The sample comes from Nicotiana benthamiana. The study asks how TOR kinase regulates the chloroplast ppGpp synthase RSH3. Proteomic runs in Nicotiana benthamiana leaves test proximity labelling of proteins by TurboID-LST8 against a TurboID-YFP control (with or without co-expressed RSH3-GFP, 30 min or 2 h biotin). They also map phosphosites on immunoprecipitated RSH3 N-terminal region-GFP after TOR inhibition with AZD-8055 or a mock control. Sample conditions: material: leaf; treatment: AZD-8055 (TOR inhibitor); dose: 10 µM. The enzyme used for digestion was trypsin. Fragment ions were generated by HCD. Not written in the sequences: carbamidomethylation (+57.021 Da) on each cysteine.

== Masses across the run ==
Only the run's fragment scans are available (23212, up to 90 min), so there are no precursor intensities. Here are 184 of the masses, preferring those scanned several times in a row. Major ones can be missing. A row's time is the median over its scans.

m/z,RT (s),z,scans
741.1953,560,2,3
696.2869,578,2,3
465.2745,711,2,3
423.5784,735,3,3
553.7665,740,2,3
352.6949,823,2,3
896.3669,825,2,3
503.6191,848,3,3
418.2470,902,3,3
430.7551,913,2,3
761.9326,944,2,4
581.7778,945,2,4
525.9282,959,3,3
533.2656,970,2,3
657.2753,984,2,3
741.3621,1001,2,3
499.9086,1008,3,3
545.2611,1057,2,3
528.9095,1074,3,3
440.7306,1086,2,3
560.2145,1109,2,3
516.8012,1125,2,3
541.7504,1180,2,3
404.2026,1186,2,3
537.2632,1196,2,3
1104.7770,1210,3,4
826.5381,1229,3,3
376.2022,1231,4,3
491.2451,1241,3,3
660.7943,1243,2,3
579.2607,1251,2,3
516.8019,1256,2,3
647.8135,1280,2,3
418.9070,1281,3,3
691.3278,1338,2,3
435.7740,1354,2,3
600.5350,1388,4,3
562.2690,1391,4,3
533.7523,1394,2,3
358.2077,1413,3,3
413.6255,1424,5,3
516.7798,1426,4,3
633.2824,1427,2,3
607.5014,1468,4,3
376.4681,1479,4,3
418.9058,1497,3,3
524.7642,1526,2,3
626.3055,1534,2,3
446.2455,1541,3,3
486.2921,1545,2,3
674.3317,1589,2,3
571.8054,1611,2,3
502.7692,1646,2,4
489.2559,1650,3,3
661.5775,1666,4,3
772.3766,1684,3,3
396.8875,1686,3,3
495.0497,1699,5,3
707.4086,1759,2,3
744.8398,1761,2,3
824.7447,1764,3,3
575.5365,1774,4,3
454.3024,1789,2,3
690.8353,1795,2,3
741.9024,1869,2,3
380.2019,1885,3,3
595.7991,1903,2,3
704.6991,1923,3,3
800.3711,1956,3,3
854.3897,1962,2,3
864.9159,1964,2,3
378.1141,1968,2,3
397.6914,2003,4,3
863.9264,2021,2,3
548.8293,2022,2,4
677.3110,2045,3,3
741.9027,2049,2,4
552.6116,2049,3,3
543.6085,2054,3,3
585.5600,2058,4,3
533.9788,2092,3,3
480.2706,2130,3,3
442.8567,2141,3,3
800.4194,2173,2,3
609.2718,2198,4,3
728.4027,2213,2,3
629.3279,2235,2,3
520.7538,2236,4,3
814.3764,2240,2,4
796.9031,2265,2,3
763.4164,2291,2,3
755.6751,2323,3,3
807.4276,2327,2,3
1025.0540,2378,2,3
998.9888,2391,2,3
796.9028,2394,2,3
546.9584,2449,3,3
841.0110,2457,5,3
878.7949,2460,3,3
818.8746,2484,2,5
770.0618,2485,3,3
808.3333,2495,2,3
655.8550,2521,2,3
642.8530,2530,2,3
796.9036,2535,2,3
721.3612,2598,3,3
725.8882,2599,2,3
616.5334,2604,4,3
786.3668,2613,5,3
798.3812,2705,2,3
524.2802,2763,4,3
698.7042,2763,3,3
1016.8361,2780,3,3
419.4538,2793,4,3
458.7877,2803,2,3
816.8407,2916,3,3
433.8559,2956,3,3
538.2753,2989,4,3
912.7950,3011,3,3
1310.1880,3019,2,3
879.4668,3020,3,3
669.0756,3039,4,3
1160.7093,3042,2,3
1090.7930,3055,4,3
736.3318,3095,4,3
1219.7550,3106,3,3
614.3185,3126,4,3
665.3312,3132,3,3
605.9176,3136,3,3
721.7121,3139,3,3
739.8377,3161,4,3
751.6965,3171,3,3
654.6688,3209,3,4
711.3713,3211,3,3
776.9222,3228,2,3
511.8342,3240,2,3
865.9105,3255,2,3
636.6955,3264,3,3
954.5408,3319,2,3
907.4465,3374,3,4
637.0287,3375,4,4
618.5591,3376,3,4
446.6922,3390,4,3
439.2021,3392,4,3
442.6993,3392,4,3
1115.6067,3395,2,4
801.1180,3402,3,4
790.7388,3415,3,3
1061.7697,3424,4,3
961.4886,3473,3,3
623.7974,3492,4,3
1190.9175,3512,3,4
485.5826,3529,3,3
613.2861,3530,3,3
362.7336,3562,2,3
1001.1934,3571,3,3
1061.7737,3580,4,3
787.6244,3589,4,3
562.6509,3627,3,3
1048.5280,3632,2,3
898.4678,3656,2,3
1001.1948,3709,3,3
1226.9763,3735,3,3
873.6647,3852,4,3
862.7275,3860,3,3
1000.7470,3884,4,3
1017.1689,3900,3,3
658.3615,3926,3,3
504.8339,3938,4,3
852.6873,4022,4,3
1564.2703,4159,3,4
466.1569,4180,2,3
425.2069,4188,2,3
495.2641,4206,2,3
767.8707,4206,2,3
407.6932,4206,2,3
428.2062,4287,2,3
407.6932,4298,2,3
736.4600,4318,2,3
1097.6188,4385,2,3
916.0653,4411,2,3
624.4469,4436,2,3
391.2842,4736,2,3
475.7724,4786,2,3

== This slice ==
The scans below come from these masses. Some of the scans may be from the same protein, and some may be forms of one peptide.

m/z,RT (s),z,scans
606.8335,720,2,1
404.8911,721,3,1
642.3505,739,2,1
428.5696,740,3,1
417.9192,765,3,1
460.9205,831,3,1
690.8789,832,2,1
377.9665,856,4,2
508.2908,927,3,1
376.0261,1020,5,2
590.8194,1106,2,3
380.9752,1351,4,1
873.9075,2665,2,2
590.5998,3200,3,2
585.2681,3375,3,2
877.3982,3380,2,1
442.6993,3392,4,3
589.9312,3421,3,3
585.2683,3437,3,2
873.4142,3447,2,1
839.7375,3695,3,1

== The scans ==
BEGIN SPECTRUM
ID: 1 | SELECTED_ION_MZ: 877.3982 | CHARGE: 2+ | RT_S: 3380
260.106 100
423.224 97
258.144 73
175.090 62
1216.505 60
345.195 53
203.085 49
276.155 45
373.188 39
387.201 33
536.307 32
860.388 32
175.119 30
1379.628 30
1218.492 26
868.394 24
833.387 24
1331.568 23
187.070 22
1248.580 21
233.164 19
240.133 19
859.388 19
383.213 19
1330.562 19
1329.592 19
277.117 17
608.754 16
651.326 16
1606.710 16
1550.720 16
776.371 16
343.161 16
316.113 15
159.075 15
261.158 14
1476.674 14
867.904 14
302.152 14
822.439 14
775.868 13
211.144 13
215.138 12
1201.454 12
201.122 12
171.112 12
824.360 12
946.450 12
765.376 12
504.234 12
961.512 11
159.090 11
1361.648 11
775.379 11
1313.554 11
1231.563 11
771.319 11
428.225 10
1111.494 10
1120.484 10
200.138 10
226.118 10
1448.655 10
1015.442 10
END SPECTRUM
First choice: no confident match

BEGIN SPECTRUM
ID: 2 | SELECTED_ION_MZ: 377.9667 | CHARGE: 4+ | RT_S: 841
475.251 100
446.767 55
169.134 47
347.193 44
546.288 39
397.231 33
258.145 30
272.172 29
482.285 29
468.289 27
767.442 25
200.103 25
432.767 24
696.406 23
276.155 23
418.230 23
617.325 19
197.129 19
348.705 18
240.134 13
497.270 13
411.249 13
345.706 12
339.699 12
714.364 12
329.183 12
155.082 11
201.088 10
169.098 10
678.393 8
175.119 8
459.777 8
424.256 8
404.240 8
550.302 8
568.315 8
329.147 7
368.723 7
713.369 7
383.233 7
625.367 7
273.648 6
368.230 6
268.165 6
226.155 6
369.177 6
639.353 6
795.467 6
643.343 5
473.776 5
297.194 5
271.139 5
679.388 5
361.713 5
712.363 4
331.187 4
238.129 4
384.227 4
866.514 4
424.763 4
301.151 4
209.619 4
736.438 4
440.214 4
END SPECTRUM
First choice: KPAAEKAPVAAGAAEK (prob. 0.99)
Source protein: Histone H2B (H2b, A2IBL2, Nicotiana benthamiana)
Annotated peaks: 169.098 is int(PA), 169.134 is int(PV-CO), 197.129 is int(PV), 200.103 is int(AAG), 201.088 is int(AE), 209.619 is y4(2+), 226.155 is b2, 238.129 is y5(2+), 240.134 is b5-H2O(2+), 258.145 is y2-H2O, 268.165 is int(APV), 271.139 is int(AAGA), 273.648 is y6(2+), 276.155 is y2, 297.194 is b3, 329.147 is int(GAAE), 329.183 is y3-H2O, 339.699 is b7-H2O(2+), 347.193 is y3, 348.705 is b7(2+), 368.230 is b4, 369.177 is int(PAAE), 397.231 is b8(2+), 418.230 is y4, 446.767 is b9(2+), 473.776 is b10-NH3(2+), 475.251 is y5, 482.285 is b10(2+), 497.270 is b5, 546.288 is y6, 617.325 is y7, 625.367 is b6, 678.393 is b7-H2O, 696.406 is b7

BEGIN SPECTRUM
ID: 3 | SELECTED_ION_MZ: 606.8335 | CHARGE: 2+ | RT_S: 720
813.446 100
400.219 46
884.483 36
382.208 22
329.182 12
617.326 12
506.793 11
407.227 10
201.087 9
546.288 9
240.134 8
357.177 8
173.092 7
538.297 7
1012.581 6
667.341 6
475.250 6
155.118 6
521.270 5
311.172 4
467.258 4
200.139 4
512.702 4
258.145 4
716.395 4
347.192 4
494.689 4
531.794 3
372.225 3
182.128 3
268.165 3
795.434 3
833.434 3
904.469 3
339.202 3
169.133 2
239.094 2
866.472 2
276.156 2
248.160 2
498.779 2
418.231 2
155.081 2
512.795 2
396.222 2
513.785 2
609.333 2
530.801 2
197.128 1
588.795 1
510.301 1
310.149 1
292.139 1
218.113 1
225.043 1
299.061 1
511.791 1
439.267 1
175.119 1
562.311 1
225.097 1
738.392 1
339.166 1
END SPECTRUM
Against scan 2, the neutral mass is about 296.19 Da lighter. Shared peaks include scan 2's y2, y3, y4, y5, y6 and y7. Moved by the same mass: scan 2's b5 to 201.087 (b2 here), b6 to 329.182 (b3 here), b7 to 400.219 (b4 here).
First choice: AEKAPVAAGAAEK (prob. 0.99)
Source protein: Histone H2B (H2b, A2IBL2, Nicotiana benthamiana)
Annotated peaks: 169.133 is int(PV-CO), 173.092 is a2, 197.128 is int(PV), 200.139 is int(KA), 201.087 is b2, 258.145 is y2-H2O, 268.165 is int(APV), 276.156 is y2, 311.172 is b3-H2O, 329.182 is b3, 339.202 is int(APVA), 347.192 is y3, 372.225 is a4, 382.208 is b4-H2O, 396.222 is int(PVAAG), 400.219 is b4, 407.227 is y9(2+), 418.231 is y4, 467.258 is int(PVAAGA), 475.250 is y5, 506.793 is y11(2+), 546.288 is y6, 562.311 is y12-H2O(2+), 617.326 is y7, 716.395 is y8, 795.434 is b9, 813.446 is y9, 866.472 is b10, 884.483 is y10, 1012.581 is y11

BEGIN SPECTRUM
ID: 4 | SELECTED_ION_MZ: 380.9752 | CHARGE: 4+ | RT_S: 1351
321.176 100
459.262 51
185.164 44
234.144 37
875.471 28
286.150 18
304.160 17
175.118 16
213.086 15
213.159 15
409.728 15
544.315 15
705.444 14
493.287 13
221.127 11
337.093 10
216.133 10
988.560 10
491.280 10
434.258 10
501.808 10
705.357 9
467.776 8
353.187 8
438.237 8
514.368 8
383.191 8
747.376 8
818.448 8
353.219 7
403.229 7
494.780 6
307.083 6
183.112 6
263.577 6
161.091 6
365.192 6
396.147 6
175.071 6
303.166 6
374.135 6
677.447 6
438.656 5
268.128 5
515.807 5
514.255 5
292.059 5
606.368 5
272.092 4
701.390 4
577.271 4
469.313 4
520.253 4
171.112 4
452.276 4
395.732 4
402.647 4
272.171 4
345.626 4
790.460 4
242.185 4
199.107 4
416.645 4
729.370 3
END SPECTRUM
First choice: VLKQVHPDIGISSK (prob. 0.99)
Source protein: Histone H2B (H2b, A2IBL2, Nicotiana benthamiana)
Annotated peaks: 161.091 is y3(2+), 171.112 is int(IG), 175.071 is int(SS), 185.164 is a2, 213.086 is int(PD), 213.159 is b2, 216.133 is y2-H2O, 234.144 is y2, 242.185 is int(LK), 303.166 is y3-H2O, 321.176 is y3, 353.219 is b6(2+), 365.192 is int(QVH), 383.191 is int(PDIG), 434.258 is y4, 459.262 is b8(2+), 469.313 is b4, 491.280 is y5, 493.287 is int(KQVH), 515.807 is b9(2+), 544.315 is b10(2+), 677.447 is a6, 705.444 is b6

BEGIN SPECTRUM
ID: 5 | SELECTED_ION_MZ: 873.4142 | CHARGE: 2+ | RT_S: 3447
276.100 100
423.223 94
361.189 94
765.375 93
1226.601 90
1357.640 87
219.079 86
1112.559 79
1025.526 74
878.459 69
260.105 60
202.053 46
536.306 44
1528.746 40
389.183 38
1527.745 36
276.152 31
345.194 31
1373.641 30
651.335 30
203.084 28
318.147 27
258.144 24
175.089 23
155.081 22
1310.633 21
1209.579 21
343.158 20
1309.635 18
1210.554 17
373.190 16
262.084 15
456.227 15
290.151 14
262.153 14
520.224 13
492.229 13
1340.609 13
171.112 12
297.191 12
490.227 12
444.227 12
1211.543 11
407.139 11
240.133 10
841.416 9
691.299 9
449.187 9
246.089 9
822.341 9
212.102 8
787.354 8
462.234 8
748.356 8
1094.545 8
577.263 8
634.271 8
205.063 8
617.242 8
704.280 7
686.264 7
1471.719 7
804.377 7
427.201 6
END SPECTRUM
First choice: AM[+15.9949]GIMNSFINDIFEK (prob. 0.99)
Source protein: Histone H2B (H2b, A2IBL2, Nicotiana benthamiana)
Annotated peaks: 155.081 is b2-CH4SO, 171.112 is int(GI), 205.063 is int(M[+15.9949]G), 212.102 is b3-CH4SO, 219.079 is b2, 246.089 is int(MN), 258.144 is y2-H2O, 276.100 is b3, 276.152 is y2, 318.147 is int(M[+15.9949]GI), 343.158 is int(IND), 361.189 is a4, 389.183 is b4, 423.223 is y3, 449.187 is int(M[+15.9949]GIM), 456.227 is b5-CH4SO, 462.234 is int(NSFI), 490.227 is int(FIND), 492.229 is a5, 520.224 is b5, 536.306 is y4, 617.242 is b6-NH3, 634.271 is b6, 651.335 is y5, 765.375 is y6, 841.416 is prec-CH4SO(2+), 878.459 is y7, 1025.526 is y8, 1094.545 is y9-H2O, 1112.559 is y9, 1209.579 is y10-NH3, 1226.601 is y10, 1340.609 is y11-NH3, 1357.640 is y11, 1527.745 is y13, 1528.746 is y13 13C

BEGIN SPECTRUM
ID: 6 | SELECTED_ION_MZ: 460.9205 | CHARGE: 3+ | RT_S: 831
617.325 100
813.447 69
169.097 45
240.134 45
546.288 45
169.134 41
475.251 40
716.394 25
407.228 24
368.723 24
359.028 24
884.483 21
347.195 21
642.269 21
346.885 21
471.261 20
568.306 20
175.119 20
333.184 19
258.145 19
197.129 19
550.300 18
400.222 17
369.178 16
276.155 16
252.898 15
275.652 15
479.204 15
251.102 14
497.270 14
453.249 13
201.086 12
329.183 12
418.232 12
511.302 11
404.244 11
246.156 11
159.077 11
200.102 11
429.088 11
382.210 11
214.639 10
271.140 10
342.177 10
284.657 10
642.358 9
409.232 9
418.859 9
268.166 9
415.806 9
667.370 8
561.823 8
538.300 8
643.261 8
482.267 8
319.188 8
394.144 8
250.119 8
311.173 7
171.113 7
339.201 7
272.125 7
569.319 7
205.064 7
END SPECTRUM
Relative to scan 2, this peptide measures about 128.10 Da lighter. The peaks in common include that scan's y2, y3, y4, y5, y6 and y7. Shifted by that mass: scan 2's b3 to 169.097 (b2 here), b4 to 240.134 (b3 here), b5 to 369.178 (b4 here), b6 to 497.270 (b5 here), b7 to 568.306 (b6 here).
First choice: PAAEKAPVAAGAAEK (prob. 0.99)
Source protein: Histone H2B (H2b, A2IBL2, Nicotiana benthamiana)
Annotated peaks: 169.097 is b2, 169.134 is int(PV-CO), 171.113 is int(VA), 197.129 is int(PV), 200.102 is int(AAG), 201.086 is int(AE), 240.134 is b3, 258.145 is y2-H2O, 268.166 is int(APV), 271.140 is int(AAGA), 272.125 is int(AAE), 275.652 is b6-H2O(2+), 276.155 is y2, 284.657 is b6(2+), 329.183 is y3-H2O, 333.184 is b7(2+), 339.201 is int(APVA), 347.195 is y3, 369.178 is b4, 400.222 is y4-H2O, 407.228 is y9(2+), 409.232 is b9-H2O(2+), 418.232 is y4, 475.251 is y5, 482.267 is b11(2+), 497.270 is b5, 546.288 is y6, 550.300 is b6-H2O, 568.306 is b6, 617.325 is y7, 716.394 is y8, 813.447 is y9, 884.483 is y10

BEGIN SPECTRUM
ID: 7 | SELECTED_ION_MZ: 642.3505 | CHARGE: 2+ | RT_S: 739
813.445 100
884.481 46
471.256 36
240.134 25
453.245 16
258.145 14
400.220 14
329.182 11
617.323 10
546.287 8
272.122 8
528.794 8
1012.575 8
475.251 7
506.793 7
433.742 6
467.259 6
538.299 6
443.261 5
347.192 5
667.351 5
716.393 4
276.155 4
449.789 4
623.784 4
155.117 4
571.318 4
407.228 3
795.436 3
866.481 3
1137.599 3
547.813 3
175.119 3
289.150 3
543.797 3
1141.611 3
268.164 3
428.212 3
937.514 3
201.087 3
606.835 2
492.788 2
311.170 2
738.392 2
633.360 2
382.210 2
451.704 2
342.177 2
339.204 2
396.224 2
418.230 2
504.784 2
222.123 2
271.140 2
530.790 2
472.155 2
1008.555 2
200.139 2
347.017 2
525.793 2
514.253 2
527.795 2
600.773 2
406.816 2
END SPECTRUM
Relative to scan 3, the neutral mass is about 71.03 Da heavier. The peaks in common include that scan's y6, y7, y8, y9, y9(2+), y10, y11 and y11(2+). Shifted by that mass: that scan's b2 to 272.122 (b3 here), b3 to 400.220 (b4 here), b4 to 471.256 (b5 here), b9 to 866.481 (b10 here), b10 to 937.514 (b11 here).
First choice: AAEKAPVAAGAAEK (prob. 0.99)
Source protein: Histone H2B (H2b, A2IBL2, Nicotiana benthamiana)
Annotated peaks: 200.139 is int(KA), 201.087 is int(AE), 258.145 is y2-H2O, 268.164 is int(APV), 271.140 is int(AAGA), 272.122 is b3, 276.155 is y2, 329.182 is y3-H2O, 339.204 is int(APVA), 347.192 is y3, 382.210 is b4-H2O, 396.224 is b9-H2O(2+), 400.220 is b4, 407.228 is y9(2+), 418.230 is y4, 433.742 is b10(2+), 443.261 is a5, 453.245 is b5-H2O, 467.259 is int(PVAAGA), 471.256 is b5, 475.251 is y5, 504.784 is b12(2+), 506.793 is y11(2+), 546.287 is y6, 571.318 is y12(2+), 606.835 is y13(2+), 617.323 is y7, 716.393 is y8, 795.436 is y9-H2O, 813.445 is y9, 866.481 is b10, 884.481 is y10, 937.514 is b11, 1008.555 is b12, 1012.575 is y11, 1137.599 is b13, 1141.611 is y12

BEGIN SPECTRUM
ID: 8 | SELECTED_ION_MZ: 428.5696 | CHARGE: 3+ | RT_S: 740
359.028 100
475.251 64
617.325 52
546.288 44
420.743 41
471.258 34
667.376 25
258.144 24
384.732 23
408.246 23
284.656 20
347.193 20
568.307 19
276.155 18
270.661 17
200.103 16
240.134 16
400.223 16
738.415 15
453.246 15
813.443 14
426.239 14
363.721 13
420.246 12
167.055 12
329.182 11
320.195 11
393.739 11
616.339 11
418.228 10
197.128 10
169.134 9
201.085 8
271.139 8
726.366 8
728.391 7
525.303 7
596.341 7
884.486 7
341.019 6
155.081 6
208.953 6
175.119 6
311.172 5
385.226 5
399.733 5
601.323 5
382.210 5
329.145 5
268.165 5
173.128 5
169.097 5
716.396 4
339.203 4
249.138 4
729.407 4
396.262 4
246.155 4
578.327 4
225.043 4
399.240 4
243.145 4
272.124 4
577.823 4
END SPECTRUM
The same neutral mass as scan 7, at another charge and at about the same time. Recurring here: that scan's y3, y4, y5, y6, y7, y8, y9 and y10.
First choice: AAEKAPVAAGAAEK (prob. 0.99)
Source protein: Histone H2B (H2b, A2IBL2, Nicotiana benthamiana)
Annotated peaks: 169.097 is int(AP), 169.134 is int(PV-CO), 197.128 is int(PV), 200.103 is int(AAG), 201.085 is int(AE), 258.144 is y2-H2O, 268.165 is int(APV), 271.139 is int(AAGA), 272.124 is b3, 276.155 is y2, 284.656 is b6(2+), 329.145 is int(GAAE), 329.182 is y3-H2O, 339.203 is int(APVA), 347.193 is y3, 382.210 is b4-H2O, 396.262 is int(KAPV), 400.223 is b4, 418.228 is y4, 453.246 is b5-H2O, 471.258 is b5, 475.251 is y5, 546.288 is y6, 568.307 is b6, 617.325 is y7, 667.376 is b7, 716.396 is y8, 738.415 is b8, 813.443 is y9, 884.486 is y10

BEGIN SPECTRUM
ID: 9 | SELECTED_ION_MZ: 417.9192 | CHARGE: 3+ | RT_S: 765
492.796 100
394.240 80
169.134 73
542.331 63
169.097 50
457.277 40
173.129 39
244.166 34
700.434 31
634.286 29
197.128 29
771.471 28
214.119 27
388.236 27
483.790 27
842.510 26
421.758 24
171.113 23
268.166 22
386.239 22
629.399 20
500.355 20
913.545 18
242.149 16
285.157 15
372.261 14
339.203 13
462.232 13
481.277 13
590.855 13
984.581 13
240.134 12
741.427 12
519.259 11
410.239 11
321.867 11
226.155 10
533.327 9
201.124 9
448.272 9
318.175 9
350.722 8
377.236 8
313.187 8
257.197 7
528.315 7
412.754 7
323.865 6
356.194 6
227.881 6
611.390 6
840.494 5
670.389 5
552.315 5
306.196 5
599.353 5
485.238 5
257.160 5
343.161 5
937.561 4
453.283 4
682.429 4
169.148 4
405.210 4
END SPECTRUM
First choice: no reliable match

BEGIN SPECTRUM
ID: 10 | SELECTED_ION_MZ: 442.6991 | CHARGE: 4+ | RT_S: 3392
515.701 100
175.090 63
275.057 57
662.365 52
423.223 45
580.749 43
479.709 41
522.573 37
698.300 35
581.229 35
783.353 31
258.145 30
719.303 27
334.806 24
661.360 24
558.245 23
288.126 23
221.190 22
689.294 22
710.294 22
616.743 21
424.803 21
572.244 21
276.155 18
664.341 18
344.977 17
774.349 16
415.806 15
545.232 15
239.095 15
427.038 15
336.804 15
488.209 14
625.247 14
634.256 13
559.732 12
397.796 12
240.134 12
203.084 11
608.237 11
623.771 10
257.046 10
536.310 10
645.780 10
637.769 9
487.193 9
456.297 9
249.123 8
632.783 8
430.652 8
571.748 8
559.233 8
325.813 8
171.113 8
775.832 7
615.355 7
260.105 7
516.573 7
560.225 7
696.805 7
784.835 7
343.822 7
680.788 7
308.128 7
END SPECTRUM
Compared with scan 5, this peptide measures about 21.95 Da heavier. Shared peaks include that scan's y2, y3 and y4.
First choice: AMGIMNSFINDIFEK + a calcium ion in place of two protons (+37.947 Da) (site open) (prob. 0.90)
Source protein: Histone H2B (H2b, A2IBL2, Nicotiana benthamiana)
Annotated peaks: 175.090 is a2, 203.084 is b2, 258.145 is y2-H2O, 260.105 is b3, 276.155 is y2, 423.223 is y3, 536.310 is y4, 623.771 is y10-H2O(2+), 632.783 is y10(2+), 698.300 is y11(2+), 774.349 is y13-H2O(2+), 783.353 is y13(2+)

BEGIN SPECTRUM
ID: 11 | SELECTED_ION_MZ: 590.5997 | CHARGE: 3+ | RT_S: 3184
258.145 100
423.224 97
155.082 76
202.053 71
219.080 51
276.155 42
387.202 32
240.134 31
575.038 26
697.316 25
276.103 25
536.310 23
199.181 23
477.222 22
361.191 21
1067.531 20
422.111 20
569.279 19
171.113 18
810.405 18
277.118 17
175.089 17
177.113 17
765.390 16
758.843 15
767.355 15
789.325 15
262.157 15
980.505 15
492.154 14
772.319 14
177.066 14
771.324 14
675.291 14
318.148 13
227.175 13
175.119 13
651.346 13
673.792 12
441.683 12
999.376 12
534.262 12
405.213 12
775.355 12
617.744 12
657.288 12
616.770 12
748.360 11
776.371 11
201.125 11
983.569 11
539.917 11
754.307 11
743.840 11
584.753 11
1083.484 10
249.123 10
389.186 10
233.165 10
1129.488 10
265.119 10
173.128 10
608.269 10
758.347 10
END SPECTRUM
Compared with scan 5, the neutral mass is about 23.96 Da heavier. Recurring here: scan 5's b2, b3, b4, y2, y3 and y4. Shifted by that mass: that scan's y5 to 675.291, y6 to 789.325.
First choice: AM[+15.9949]GIMNSFINDIFEK and an aluminium ion in place of three protons (+23.958 Da), position not fixed by the fragments (prob. 0.90)
Source protein: Histone H2B (H2b, A2IBL2, Nicotiana benthamiana)
Annotated peaks: 155.082 is b2-CH4SO, 219.080 is b2, 258.145 is y2-H2O, 276.103 is b3, 276.155 is y2, 318.148 is int(M[+15.9949]GI), 361.191 is a4, 389.186 is b4, 405.213 is y3-H2O, 423.224 is y3, 536.310 is y4, 616.770 is y10-H2O(2+), 657.288 is y5-H2O, 675.291 is y5, 767.355 is y13-H2O(2+), 771.324 is y6-H2O, 772.319 is y6-NH3, 776.371 is y13(2+), 789.325 is y6

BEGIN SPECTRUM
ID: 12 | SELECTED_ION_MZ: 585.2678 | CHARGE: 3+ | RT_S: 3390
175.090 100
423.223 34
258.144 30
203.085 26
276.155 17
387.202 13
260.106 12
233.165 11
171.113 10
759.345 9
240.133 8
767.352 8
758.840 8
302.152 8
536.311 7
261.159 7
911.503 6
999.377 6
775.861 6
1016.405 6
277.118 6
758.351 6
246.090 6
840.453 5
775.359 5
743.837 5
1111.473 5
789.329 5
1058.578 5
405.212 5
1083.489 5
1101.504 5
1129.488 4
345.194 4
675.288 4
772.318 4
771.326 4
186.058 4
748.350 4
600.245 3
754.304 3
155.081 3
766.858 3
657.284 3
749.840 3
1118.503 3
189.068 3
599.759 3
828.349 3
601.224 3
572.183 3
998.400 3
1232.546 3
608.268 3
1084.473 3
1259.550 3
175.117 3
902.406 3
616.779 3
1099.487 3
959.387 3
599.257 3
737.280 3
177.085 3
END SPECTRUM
Relative to scan 11, this peptide measures about 16.00 Da lighter. Recurring here: scan 11's y2, y3, y4, y5 and y6. Moved by the same mass: scan 11's b2 to 203.085, b3 to 260.106.
First choice: AMGIMNSFINDIFEK plus an aluminium ion in place of three protons (+23.958 Da), site not determined (prob. 0.90)
Source protein: Histone H2B (H2b, A2IBL2, Nicotiana benthamiana)
Annotated peaks: 171.113 is int(GI), 175.090 is a2, 189.068 is int(MG), 203.085 is b2, 233.165 is int(FI-CO), 246.090 is int(MN), 258.144 is y2-H2O, 260.106 is b3, 261.159 is int(FI), 276.155 is y2, 277.118 is int(FE), 302.152 is int(MGI), 405.212 is y3-H2O, 423.223 is y3, 536.311 is y4, 616.779 is y10-H2O(2+), 657.284 is y5-H2O, 675.288 is y5, 767.352 is y13-H2O(2+), 771.326 is y6-H2O, 772.318 is y6-NH3, 789.329 is y6, 902.406 is y7, 1118.503 is y9-H2O, 1232.546 is y10-H2O

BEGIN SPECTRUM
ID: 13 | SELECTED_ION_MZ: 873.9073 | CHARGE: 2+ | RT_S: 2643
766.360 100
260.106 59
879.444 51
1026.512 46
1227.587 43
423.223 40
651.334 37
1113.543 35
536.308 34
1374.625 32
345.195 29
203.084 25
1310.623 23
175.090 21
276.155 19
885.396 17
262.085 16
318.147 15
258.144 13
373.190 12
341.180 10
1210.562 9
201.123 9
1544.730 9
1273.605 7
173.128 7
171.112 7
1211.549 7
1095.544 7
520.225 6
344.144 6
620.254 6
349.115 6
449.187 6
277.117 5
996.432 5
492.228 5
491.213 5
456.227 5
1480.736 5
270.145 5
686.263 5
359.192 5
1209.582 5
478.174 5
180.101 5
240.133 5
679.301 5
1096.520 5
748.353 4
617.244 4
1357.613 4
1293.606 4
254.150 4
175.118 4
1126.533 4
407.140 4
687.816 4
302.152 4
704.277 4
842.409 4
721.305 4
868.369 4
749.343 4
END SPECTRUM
Against scan 5, this peptide measures about 0.99 Da heavier. Shared peaks include scan 5's b5, y2, y3, y4 and y5. Shifted by that mass: scan 5's y6 to 766.360, y7 to 879.444, y8 to 1026.512, y9 to 1113.543, y10 to 1227.587.
First choice: AMGIM[+15.9949]NSFIN[+0.9840]DIFEK (prob. 0.99)
Source protein: Histone H2B (H2b, A2IBL2, Nicotiana benthamiana)
Annotated peaks: 171.112 is int(GI), 175.090 is a2, 203.084 is b2, 258.144 is y2-H2O, 260.106 is b3, 262.085 is int(M[+15.9949]N), 276.155 is y2, 277.117 is int(FE), 302.152 is int(MGI), 318.147 is int(GIM[+15.9949]), 344.144 is int(IN[+0.9840]D), 345.195 is a4, 349.115 is int(M[+15.9949]NS), 373.190 is b4, 423.223 is y3, 449.187 is int(MGIM[+15.9949]), 456.227 is b5-CH4SO, 491.213 is int(FIN[+0.9840]D), 492.228 is a5, 520.225 is b5, 536.308 is y4, 617.244 is b6-NH3, 651.334 is y5, 679.301 is y11-NH3(2+), 687.816 is y11(2+), 704.277 is b7-NH3, 721.305 is b7, 748.353 is y6-H2O, 766.360 is y6, 868.369 is b8, 879.444 is y7, 1026.512 is y8, 1095.544 is y9-H2O, 1096.520 is y9-NH3, 1113.543 is y9, 1209.582 is y10-H2O, 1210.562 is y10-NH3, 1227.587 is y10, 1310.623 is y11-CH4SO, 1374.625 is y11, 1480.736 is y13-CH4SO, 1544.730 is y13

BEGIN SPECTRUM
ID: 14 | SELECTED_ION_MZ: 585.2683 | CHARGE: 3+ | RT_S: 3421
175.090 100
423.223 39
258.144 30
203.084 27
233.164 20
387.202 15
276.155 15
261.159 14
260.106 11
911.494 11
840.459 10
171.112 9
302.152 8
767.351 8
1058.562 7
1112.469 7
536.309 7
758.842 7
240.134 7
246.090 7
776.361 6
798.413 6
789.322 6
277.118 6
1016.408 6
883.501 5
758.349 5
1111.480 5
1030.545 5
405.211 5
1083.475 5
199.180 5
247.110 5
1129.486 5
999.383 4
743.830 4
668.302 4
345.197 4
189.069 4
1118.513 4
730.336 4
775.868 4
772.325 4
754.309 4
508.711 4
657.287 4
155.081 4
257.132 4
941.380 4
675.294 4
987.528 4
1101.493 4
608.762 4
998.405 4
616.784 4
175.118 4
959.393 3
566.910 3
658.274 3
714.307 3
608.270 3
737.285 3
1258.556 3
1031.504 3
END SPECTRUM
Same precursor as scan 12. Shared peaks include scan 12's b2, b3, y2, y3, y4 and y5.
First choice: AMGIMNSFINDIFEK plus an aluminium ion in place of three protons (+23.958 Da), site not determined (prob. 0.90)
Source protein: Histone H2B (H2b, A2IBL2, Nicotiana benthamiana)
Annotated peaks: 171.112 is int(GI), 175.090 is a2, 189.069 is int(MG), 203.084 is b2, 233.164 is int(FI-CO), 246.090 is int(MN), 258.144 is y2-H2O, 260.106 is b3, 261.159 is int(FI), 276.155 is y2, 277.118 is int(FE), 302.152 is int(MGI), 405.211 is y3-H2O, 423.223 is y3, 536.309 is y4, 616.784 is y10-H2O(2+), 657.287 is y5-H2O, 658.274 is y5-NH3, 675.294 is y5, 767.351 is y13-H2O(2+), 776.361 is y13(2+), 1118.513 is y9-H2O

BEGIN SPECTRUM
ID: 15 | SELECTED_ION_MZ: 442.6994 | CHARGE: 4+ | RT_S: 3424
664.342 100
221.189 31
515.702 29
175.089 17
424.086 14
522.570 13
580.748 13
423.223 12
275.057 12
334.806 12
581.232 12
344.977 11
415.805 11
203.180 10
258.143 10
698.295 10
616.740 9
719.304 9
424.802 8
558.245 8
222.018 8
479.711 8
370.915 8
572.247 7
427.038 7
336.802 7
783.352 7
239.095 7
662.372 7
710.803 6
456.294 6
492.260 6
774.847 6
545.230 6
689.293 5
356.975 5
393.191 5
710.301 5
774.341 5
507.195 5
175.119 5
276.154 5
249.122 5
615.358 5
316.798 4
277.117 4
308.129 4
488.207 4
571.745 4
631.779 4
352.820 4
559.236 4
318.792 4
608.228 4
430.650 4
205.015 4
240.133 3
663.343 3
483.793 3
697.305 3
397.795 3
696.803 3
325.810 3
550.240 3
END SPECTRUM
First choice: AMGIMNSFINDIFEK + a calcium ion in place of two protons (+37.947 Da) (site open) (prob. 0.40)
Source protein: Histone H2B (H2b, A2IBL2, Nicotiana benthamiana), if the peptide is right
Annotated peaks: 175.089 is a2, 258.143 is y2-H2O, 276.154 is y2, 423.223 is y3, 698.295 is y11(2+), 774.341 is y13-H2O(2+), 774.847 is y13-NH3(2+), 783.352 is y13(2+)

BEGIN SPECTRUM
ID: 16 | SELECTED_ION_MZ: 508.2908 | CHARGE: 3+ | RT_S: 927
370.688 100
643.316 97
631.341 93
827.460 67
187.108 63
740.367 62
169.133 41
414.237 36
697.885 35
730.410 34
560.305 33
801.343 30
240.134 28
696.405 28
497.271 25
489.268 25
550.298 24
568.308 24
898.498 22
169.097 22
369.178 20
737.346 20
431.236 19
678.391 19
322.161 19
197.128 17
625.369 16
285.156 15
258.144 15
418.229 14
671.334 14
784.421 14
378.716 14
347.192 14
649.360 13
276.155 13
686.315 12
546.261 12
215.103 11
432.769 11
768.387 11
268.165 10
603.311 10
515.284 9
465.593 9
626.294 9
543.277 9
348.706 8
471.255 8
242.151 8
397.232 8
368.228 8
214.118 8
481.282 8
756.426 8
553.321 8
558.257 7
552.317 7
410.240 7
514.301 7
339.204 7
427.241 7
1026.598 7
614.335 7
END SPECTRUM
First choice: unidentified

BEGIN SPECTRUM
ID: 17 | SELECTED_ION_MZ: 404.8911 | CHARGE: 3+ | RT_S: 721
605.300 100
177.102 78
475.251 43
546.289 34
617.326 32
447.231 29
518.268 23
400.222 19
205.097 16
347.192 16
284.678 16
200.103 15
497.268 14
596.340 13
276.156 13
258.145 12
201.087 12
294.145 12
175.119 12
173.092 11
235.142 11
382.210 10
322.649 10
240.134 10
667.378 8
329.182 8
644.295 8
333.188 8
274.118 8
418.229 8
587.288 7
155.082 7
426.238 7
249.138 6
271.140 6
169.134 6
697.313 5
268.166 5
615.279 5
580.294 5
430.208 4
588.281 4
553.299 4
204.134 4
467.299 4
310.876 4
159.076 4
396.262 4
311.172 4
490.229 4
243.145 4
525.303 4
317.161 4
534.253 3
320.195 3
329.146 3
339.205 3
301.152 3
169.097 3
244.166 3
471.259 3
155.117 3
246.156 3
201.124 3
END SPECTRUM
The same neutral mass as scan 3, in a different charge state and at about the same time. The peaks in common include that scan's b3, b4, y2, y3, y4, y5, y6 and y7.
First choice: AEKAPVAAGAAEK (prob. 0.99)
Source protein: Histone H2B (H2b, A2IBL2, Nicotiana benthamiana)
Annotated peaks: 173.092 is a2, 200.103 is int(AAG), 201.087 is b2, 240.134 is b5-H2O(2+), 249.138 is b5(2+), 258.145 is y2-H2O, 268.166 is int(APV), 271.140 is int(AAGA), 276.156 is y2, 311.172 is b3-H2O, 329.146 is int(GAAE), 329.182 is b3, 339.205 is int(APVA), 347.192 is y3, 382.210 is b4-H2O, 396.262 is int(KAPV), 400.222 is b4, 418.229 is y4, 475.251 is y5, 497.268 is b5, 546.289 is y6, 596.340 is b6, 617.326 is y7, 667.378 is b7

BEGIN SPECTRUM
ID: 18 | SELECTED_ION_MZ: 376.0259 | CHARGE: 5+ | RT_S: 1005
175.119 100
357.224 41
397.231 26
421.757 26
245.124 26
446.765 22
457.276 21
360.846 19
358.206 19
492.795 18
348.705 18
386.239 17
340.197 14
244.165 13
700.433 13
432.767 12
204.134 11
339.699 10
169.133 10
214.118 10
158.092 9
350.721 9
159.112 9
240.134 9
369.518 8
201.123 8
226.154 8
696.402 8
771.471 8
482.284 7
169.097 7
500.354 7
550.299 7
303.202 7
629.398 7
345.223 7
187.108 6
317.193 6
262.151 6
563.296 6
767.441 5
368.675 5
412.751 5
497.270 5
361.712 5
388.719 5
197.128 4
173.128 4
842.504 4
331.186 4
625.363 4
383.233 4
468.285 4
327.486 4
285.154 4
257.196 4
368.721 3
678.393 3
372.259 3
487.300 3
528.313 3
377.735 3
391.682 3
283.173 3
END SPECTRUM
First choice: no confident match

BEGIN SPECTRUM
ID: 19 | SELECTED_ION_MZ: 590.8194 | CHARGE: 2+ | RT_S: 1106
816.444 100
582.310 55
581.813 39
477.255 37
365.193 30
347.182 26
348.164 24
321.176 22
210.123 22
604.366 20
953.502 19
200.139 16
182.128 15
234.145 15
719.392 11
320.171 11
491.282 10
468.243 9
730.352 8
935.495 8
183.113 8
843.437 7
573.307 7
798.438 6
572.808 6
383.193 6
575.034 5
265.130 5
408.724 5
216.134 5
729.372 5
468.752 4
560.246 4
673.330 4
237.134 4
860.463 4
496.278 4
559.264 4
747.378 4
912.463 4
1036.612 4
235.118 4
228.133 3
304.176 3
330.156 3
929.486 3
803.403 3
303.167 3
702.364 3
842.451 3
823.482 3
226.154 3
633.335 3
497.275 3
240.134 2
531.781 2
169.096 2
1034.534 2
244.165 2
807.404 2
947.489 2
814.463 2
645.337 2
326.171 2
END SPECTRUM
Against scan 4, the neutral mass is about 340.25 Da lighter. Shared peaks include that scan's y2, y3 and y5. Shifted by that mass: scan 4's b6 to 365.193 (b3 here).
First choice: QVHPDIGISSK (prob. 0.99)
Source protein: Histone H2B (H2b, A2IBL2, Nicotiana benthamiana)
Annotated peaks: 200.139 is a2, 210.123 is b2-H2O, 216.134 is y2-H2O, 228.133 is b2, 234.145 is y2, 235.118 is int(HP), 237.134 is int(VH), 303.167 is y3-H2O, 321.176 is y3, 326.171 is int(PDI), 347.182 is b3-H2O, 348.164 is b3-NH3, 365.193 is b3, 383.193 is int(PDIG), 408.724 is y8(2+), 477.255 is y9(2+), 491.282 is y5, 496.278 is int(PDIGI), 559.264 is b5-H2O, 560.246 is b5-NH3, 581.813 is prec-H2O(2+), 582.310 is prec-NH3(2+), 604.366 is y6, 673.330 is b6-NH3, 702.364 is y7-NH3, 719.392 is y7, 729.372 is b7-H2O, 730.352 is b7-NH3, 747.378 is b7, 798.438 is y8-H2O, 816.444 is y8, 842.451 is b8-H2O, 843.437 is b8-NH3, 860.463 is b8, 929.486 is b9-H2O, 935.495 is y9-H2O, 947.489 is b9, 953.502 is y9, 1034.534 is b10

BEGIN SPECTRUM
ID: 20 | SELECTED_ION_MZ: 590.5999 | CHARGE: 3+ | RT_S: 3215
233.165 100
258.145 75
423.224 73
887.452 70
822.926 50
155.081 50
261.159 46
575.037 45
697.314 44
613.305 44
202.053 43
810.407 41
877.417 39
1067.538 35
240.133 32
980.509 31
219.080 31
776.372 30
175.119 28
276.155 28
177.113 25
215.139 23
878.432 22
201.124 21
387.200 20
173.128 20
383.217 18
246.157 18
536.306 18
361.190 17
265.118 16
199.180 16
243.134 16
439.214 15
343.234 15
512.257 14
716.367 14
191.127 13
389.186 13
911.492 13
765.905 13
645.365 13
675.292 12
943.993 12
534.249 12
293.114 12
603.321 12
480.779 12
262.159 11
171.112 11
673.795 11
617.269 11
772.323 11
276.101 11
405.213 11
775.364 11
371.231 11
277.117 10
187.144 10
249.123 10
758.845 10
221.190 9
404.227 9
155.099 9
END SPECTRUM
Same precursor as scan 11. The peaks in common include scan 11's b2, b3, b4, y2, y3, y4 and y5.
First choice: AM[+15.9949]GIMNSFINDIFEK, carrying an aluminium ion in place of three protons (+23.958 Da) at an undetermined site (prob. 0.90)
Source protein: Histone H2B (H2b, A2IBL2, Nicotiana benthamiana)
Annotated peaks: 155.081 is b2-CH4SO, 219.080 is b2, 258.145 is y2-H2O, 276.101 is b3, 276.155 is y2, 361.190 is a4, 389.186 is b4, 405.213 is y3-H2O, 423.224 is y3, 536.306 is y4, 617.269 is y10-NH3(2+), 675.292 is y5

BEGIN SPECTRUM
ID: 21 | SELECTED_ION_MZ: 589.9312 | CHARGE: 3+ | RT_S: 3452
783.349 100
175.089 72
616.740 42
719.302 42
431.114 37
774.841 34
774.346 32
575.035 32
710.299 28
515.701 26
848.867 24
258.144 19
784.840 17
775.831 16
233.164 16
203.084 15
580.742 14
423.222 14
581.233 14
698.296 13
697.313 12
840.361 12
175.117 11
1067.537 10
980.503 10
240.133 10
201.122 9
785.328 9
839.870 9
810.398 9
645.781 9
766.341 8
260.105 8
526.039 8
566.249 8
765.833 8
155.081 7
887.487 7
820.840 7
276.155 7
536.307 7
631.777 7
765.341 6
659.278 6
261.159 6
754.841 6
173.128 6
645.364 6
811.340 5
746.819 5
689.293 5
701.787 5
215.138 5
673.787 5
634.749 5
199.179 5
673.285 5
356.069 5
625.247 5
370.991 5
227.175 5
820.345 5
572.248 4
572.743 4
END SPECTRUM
The same neutral mass as scan 10, at another charge. Shared peaks include scan 10's b2, b3, y2, y3, y4, y11(2+) and y13(2+).
First choice: AMGIMNSFINDIFEK + a calcium ion in place of two protons (+37.947 Da) (site open) (prob. 0.90)
Source protein: Histone H2B (H2b, A2IBL2, Nicotiana benthamiana)
Annotated peaks: 175.089 is a2, 203.084 is b2, 233.164 is int(FI-CO), 258.144 is y2-H2O, 260.105 is b3, 261.159 is int(FI), 276.155 is y2, 423.222 is y3, 536.307 is y4, 566.249 is y14(3+), 698.296 is y11(2+), 754.841 is y12(2+), 774.346 is y13-H2O(2+), 774.841 is y13-NH3(2+), 783.349 is y13(2+), 839.870 is y14-H2O(2+), 840.361 is y14-NH3(2+), 848.867 is y14(2+)

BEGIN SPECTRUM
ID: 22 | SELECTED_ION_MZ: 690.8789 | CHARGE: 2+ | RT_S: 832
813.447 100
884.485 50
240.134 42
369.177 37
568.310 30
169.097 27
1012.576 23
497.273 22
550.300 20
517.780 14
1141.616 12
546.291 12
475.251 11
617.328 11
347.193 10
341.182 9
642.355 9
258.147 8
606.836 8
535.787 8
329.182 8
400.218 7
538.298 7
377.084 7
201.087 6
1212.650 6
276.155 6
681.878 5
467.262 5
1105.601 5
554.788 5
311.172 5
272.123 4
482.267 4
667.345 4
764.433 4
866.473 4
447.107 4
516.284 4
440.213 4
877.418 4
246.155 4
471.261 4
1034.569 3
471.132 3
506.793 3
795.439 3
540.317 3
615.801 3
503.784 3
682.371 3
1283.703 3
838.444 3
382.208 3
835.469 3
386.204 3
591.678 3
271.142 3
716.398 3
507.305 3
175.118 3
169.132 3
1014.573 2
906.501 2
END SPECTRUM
Same neutral mass as scan 6, at another charge and at about the same time. Shared peaks include that scan's y2, y3, y5, y6, y7, y8, y9 and y10.
First choice: PAAEKAPVAAGAAEK (prob. 0.99)
Source protein: Histone H2B (H2b, A2IBL2, Nicotiana benthamiana)
Annotated peaks: 169.097 is b2, 201.087 is int(AE), 240.134 is b3, 258.147 is y2-H2O, 271.142 is int(AAGA), 272.123 is int(AAE), 276.155 is y2, 329.182 is y3-H2O, 341.182 is a4, 347.193 is y3, 369.177 is b4, 400.218 is y4-H2O, 467.262 is int(PVAAGA), 475.251 is y5, 482.267 is b11(2+), 497.273 is b5, 506.793 is y11(2+), 517.780 is b12(2+), 540.317 is a6, 546.291 is y6, 550.300 is b6-H2O, 568.310 is b6, 606.836 is y13(2+), 617.328 is y7, 642.355 is y14(2+), 681.878 is prec-H2O(2+), 682.371 is prec-NH3(2+), 716.398 is y8, 764.433 is b8, 795.439 is y9-H2O, 813.447 is y9, 835.469 is b9, 866.473 is y10-H2O, 884.485 is y10, 906.501 is b10, 1012.576 is y11, 1034.569 is b12, 1105.601 is b13, 1141.616 is y12, 1212.650 is y13, 1283.703 is y14

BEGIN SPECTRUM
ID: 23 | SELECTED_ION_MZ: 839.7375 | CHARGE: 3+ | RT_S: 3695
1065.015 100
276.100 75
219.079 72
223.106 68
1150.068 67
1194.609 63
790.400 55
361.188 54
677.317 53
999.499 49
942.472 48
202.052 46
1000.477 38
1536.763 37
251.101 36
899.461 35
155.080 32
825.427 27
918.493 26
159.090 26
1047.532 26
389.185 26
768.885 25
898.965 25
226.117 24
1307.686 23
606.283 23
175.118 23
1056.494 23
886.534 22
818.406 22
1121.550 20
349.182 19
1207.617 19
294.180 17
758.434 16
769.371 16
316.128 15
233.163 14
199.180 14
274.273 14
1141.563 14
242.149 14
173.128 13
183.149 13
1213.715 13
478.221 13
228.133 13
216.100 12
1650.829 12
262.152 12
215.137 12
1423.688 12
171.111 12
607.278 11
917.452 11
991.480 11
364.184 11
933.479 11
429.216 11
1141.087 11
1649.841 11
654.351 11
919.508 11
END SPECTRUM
Relative to scan 5, the neutral mass is about 771.38 Da heavier. The peaks in common include scan 5's b2, b3 and b4. Moved by the same mass: scan 5's y2 to 1047.532 (y9 here), y3 to 1194.609 (y10 here), y4 to 1307.686 (y11 here), y6 to 1536.763 (y13 here), y7 to 1649.841 (y14 here).
First choice: AM[+15.9949]GIMNSFINDIFEKLAQESSR (prob. 0.90)
Source protein: Histone H2B (H2b, A2IBL2, Nicotiana benthamiana)
Annotated peaks: 155.080 is b2-CH4SO, 171.111 is int(GI), 175.118 is y1, 219.079 is b2, 228.133 is int(IN), 262.152 is y2, 276.100 is b3, 349.182 is y3, 361.188 is a4, 389.185 is b4, 478.221 is y4, 606.283 is y5, 654.351 is y11(2+), 677.317 is y6, 768.885 is y13(2+), 790.400 is y7, 818.406 is prec-CH4SO(3+), 825.427 is y14(2+), 898.965 is y15(2+), 899.461 is y15(2+) 13C, 917.452 is b9-CH4SO, 918.493 is y8, 933.479 is y16-H2O(2+), 942.472 is y16(2+), 999.499 is y17(2+), 1047.532 is y9, 1056.494 is y18-NH3(2+), 1065.015 is y18(2+), 1121.550 is y19(2+), 1141.563 is y20-NH3(2+), 1150.068 is y20(2+), 1194.609 is y10, 1307.686 is y11, 1536.763 is y13, 1649.841 is y14

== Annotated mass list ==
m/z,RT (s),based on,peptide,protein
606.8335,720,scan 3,AEKAPVAAGAAEK,H2b
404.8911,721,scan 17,AEKAPVAAGAAEK,H2b
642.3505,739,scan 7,AAEKAPVAAGAAEK,H2b
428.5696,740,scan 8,AAEKAPVAAGAAEK,H2b
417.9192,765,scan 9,unknown,-
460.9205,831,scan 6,PAAEKAPVAAGAAEK,H2b
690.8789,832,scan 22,PAAEKAPVAAGAAEK,H2b
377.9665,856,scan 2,KPAAEKAPVAAGAAEK,H2b
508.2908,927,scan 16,unknown,-
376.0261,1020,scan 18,unknown,-
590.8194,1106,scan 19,QVHPDIGISSK,H2b
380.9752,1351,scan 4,VLKQVHPDIGISSK,H2b
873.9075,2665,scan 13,AMGIM[+15.9949]NSFIN[+0.9840]DIFEK,H2b
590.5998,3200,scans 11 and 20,AM[+15.9949]GIMNSFINDIFEK + an aluminium ion in place of three protons (+23.958 Da) (site open),H2b
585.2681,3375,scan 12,"AMGIMNSFINDIFEK plus an aluminium ion in place of three protons (+23.958 Da), site not determined",H2b
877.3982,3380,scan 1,unknown,-
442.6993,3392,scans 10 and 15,AMGIMNSFINDIFEK with a calcium ion in place of two protons (+37.947 Da) (unlocalised),H2b
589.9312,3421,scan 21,AMGIMNSFINDIFEK + a calcium ion in place of two protons (+37.947 Da) (site open),H2b
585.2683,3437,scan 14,"AMGIMNSFINDIFEK, carrying an aluminium ion in place of three protons (+23.958 Da) at an undetermined site",H2b
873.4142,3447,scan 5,AM[+15.9949]GIMNSFINDIFEK,H2b
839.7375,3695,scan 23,AM[+15.9949]GIMNSFINDIFEKLAQESSR,H2b

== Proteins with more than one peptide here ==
- Scans 2, 3, 4, 5, 6, 7, 8, 10, 11, 12, 13, 14, 17, 19, 20, 21, 22 and 23: 8 peptides of Histone H2B (H2b, A2IBL2, Nicotiana benthamiana). These scans cover residues 13-28 and 67-102 of its 147 residues. Scan 15 may belong here too.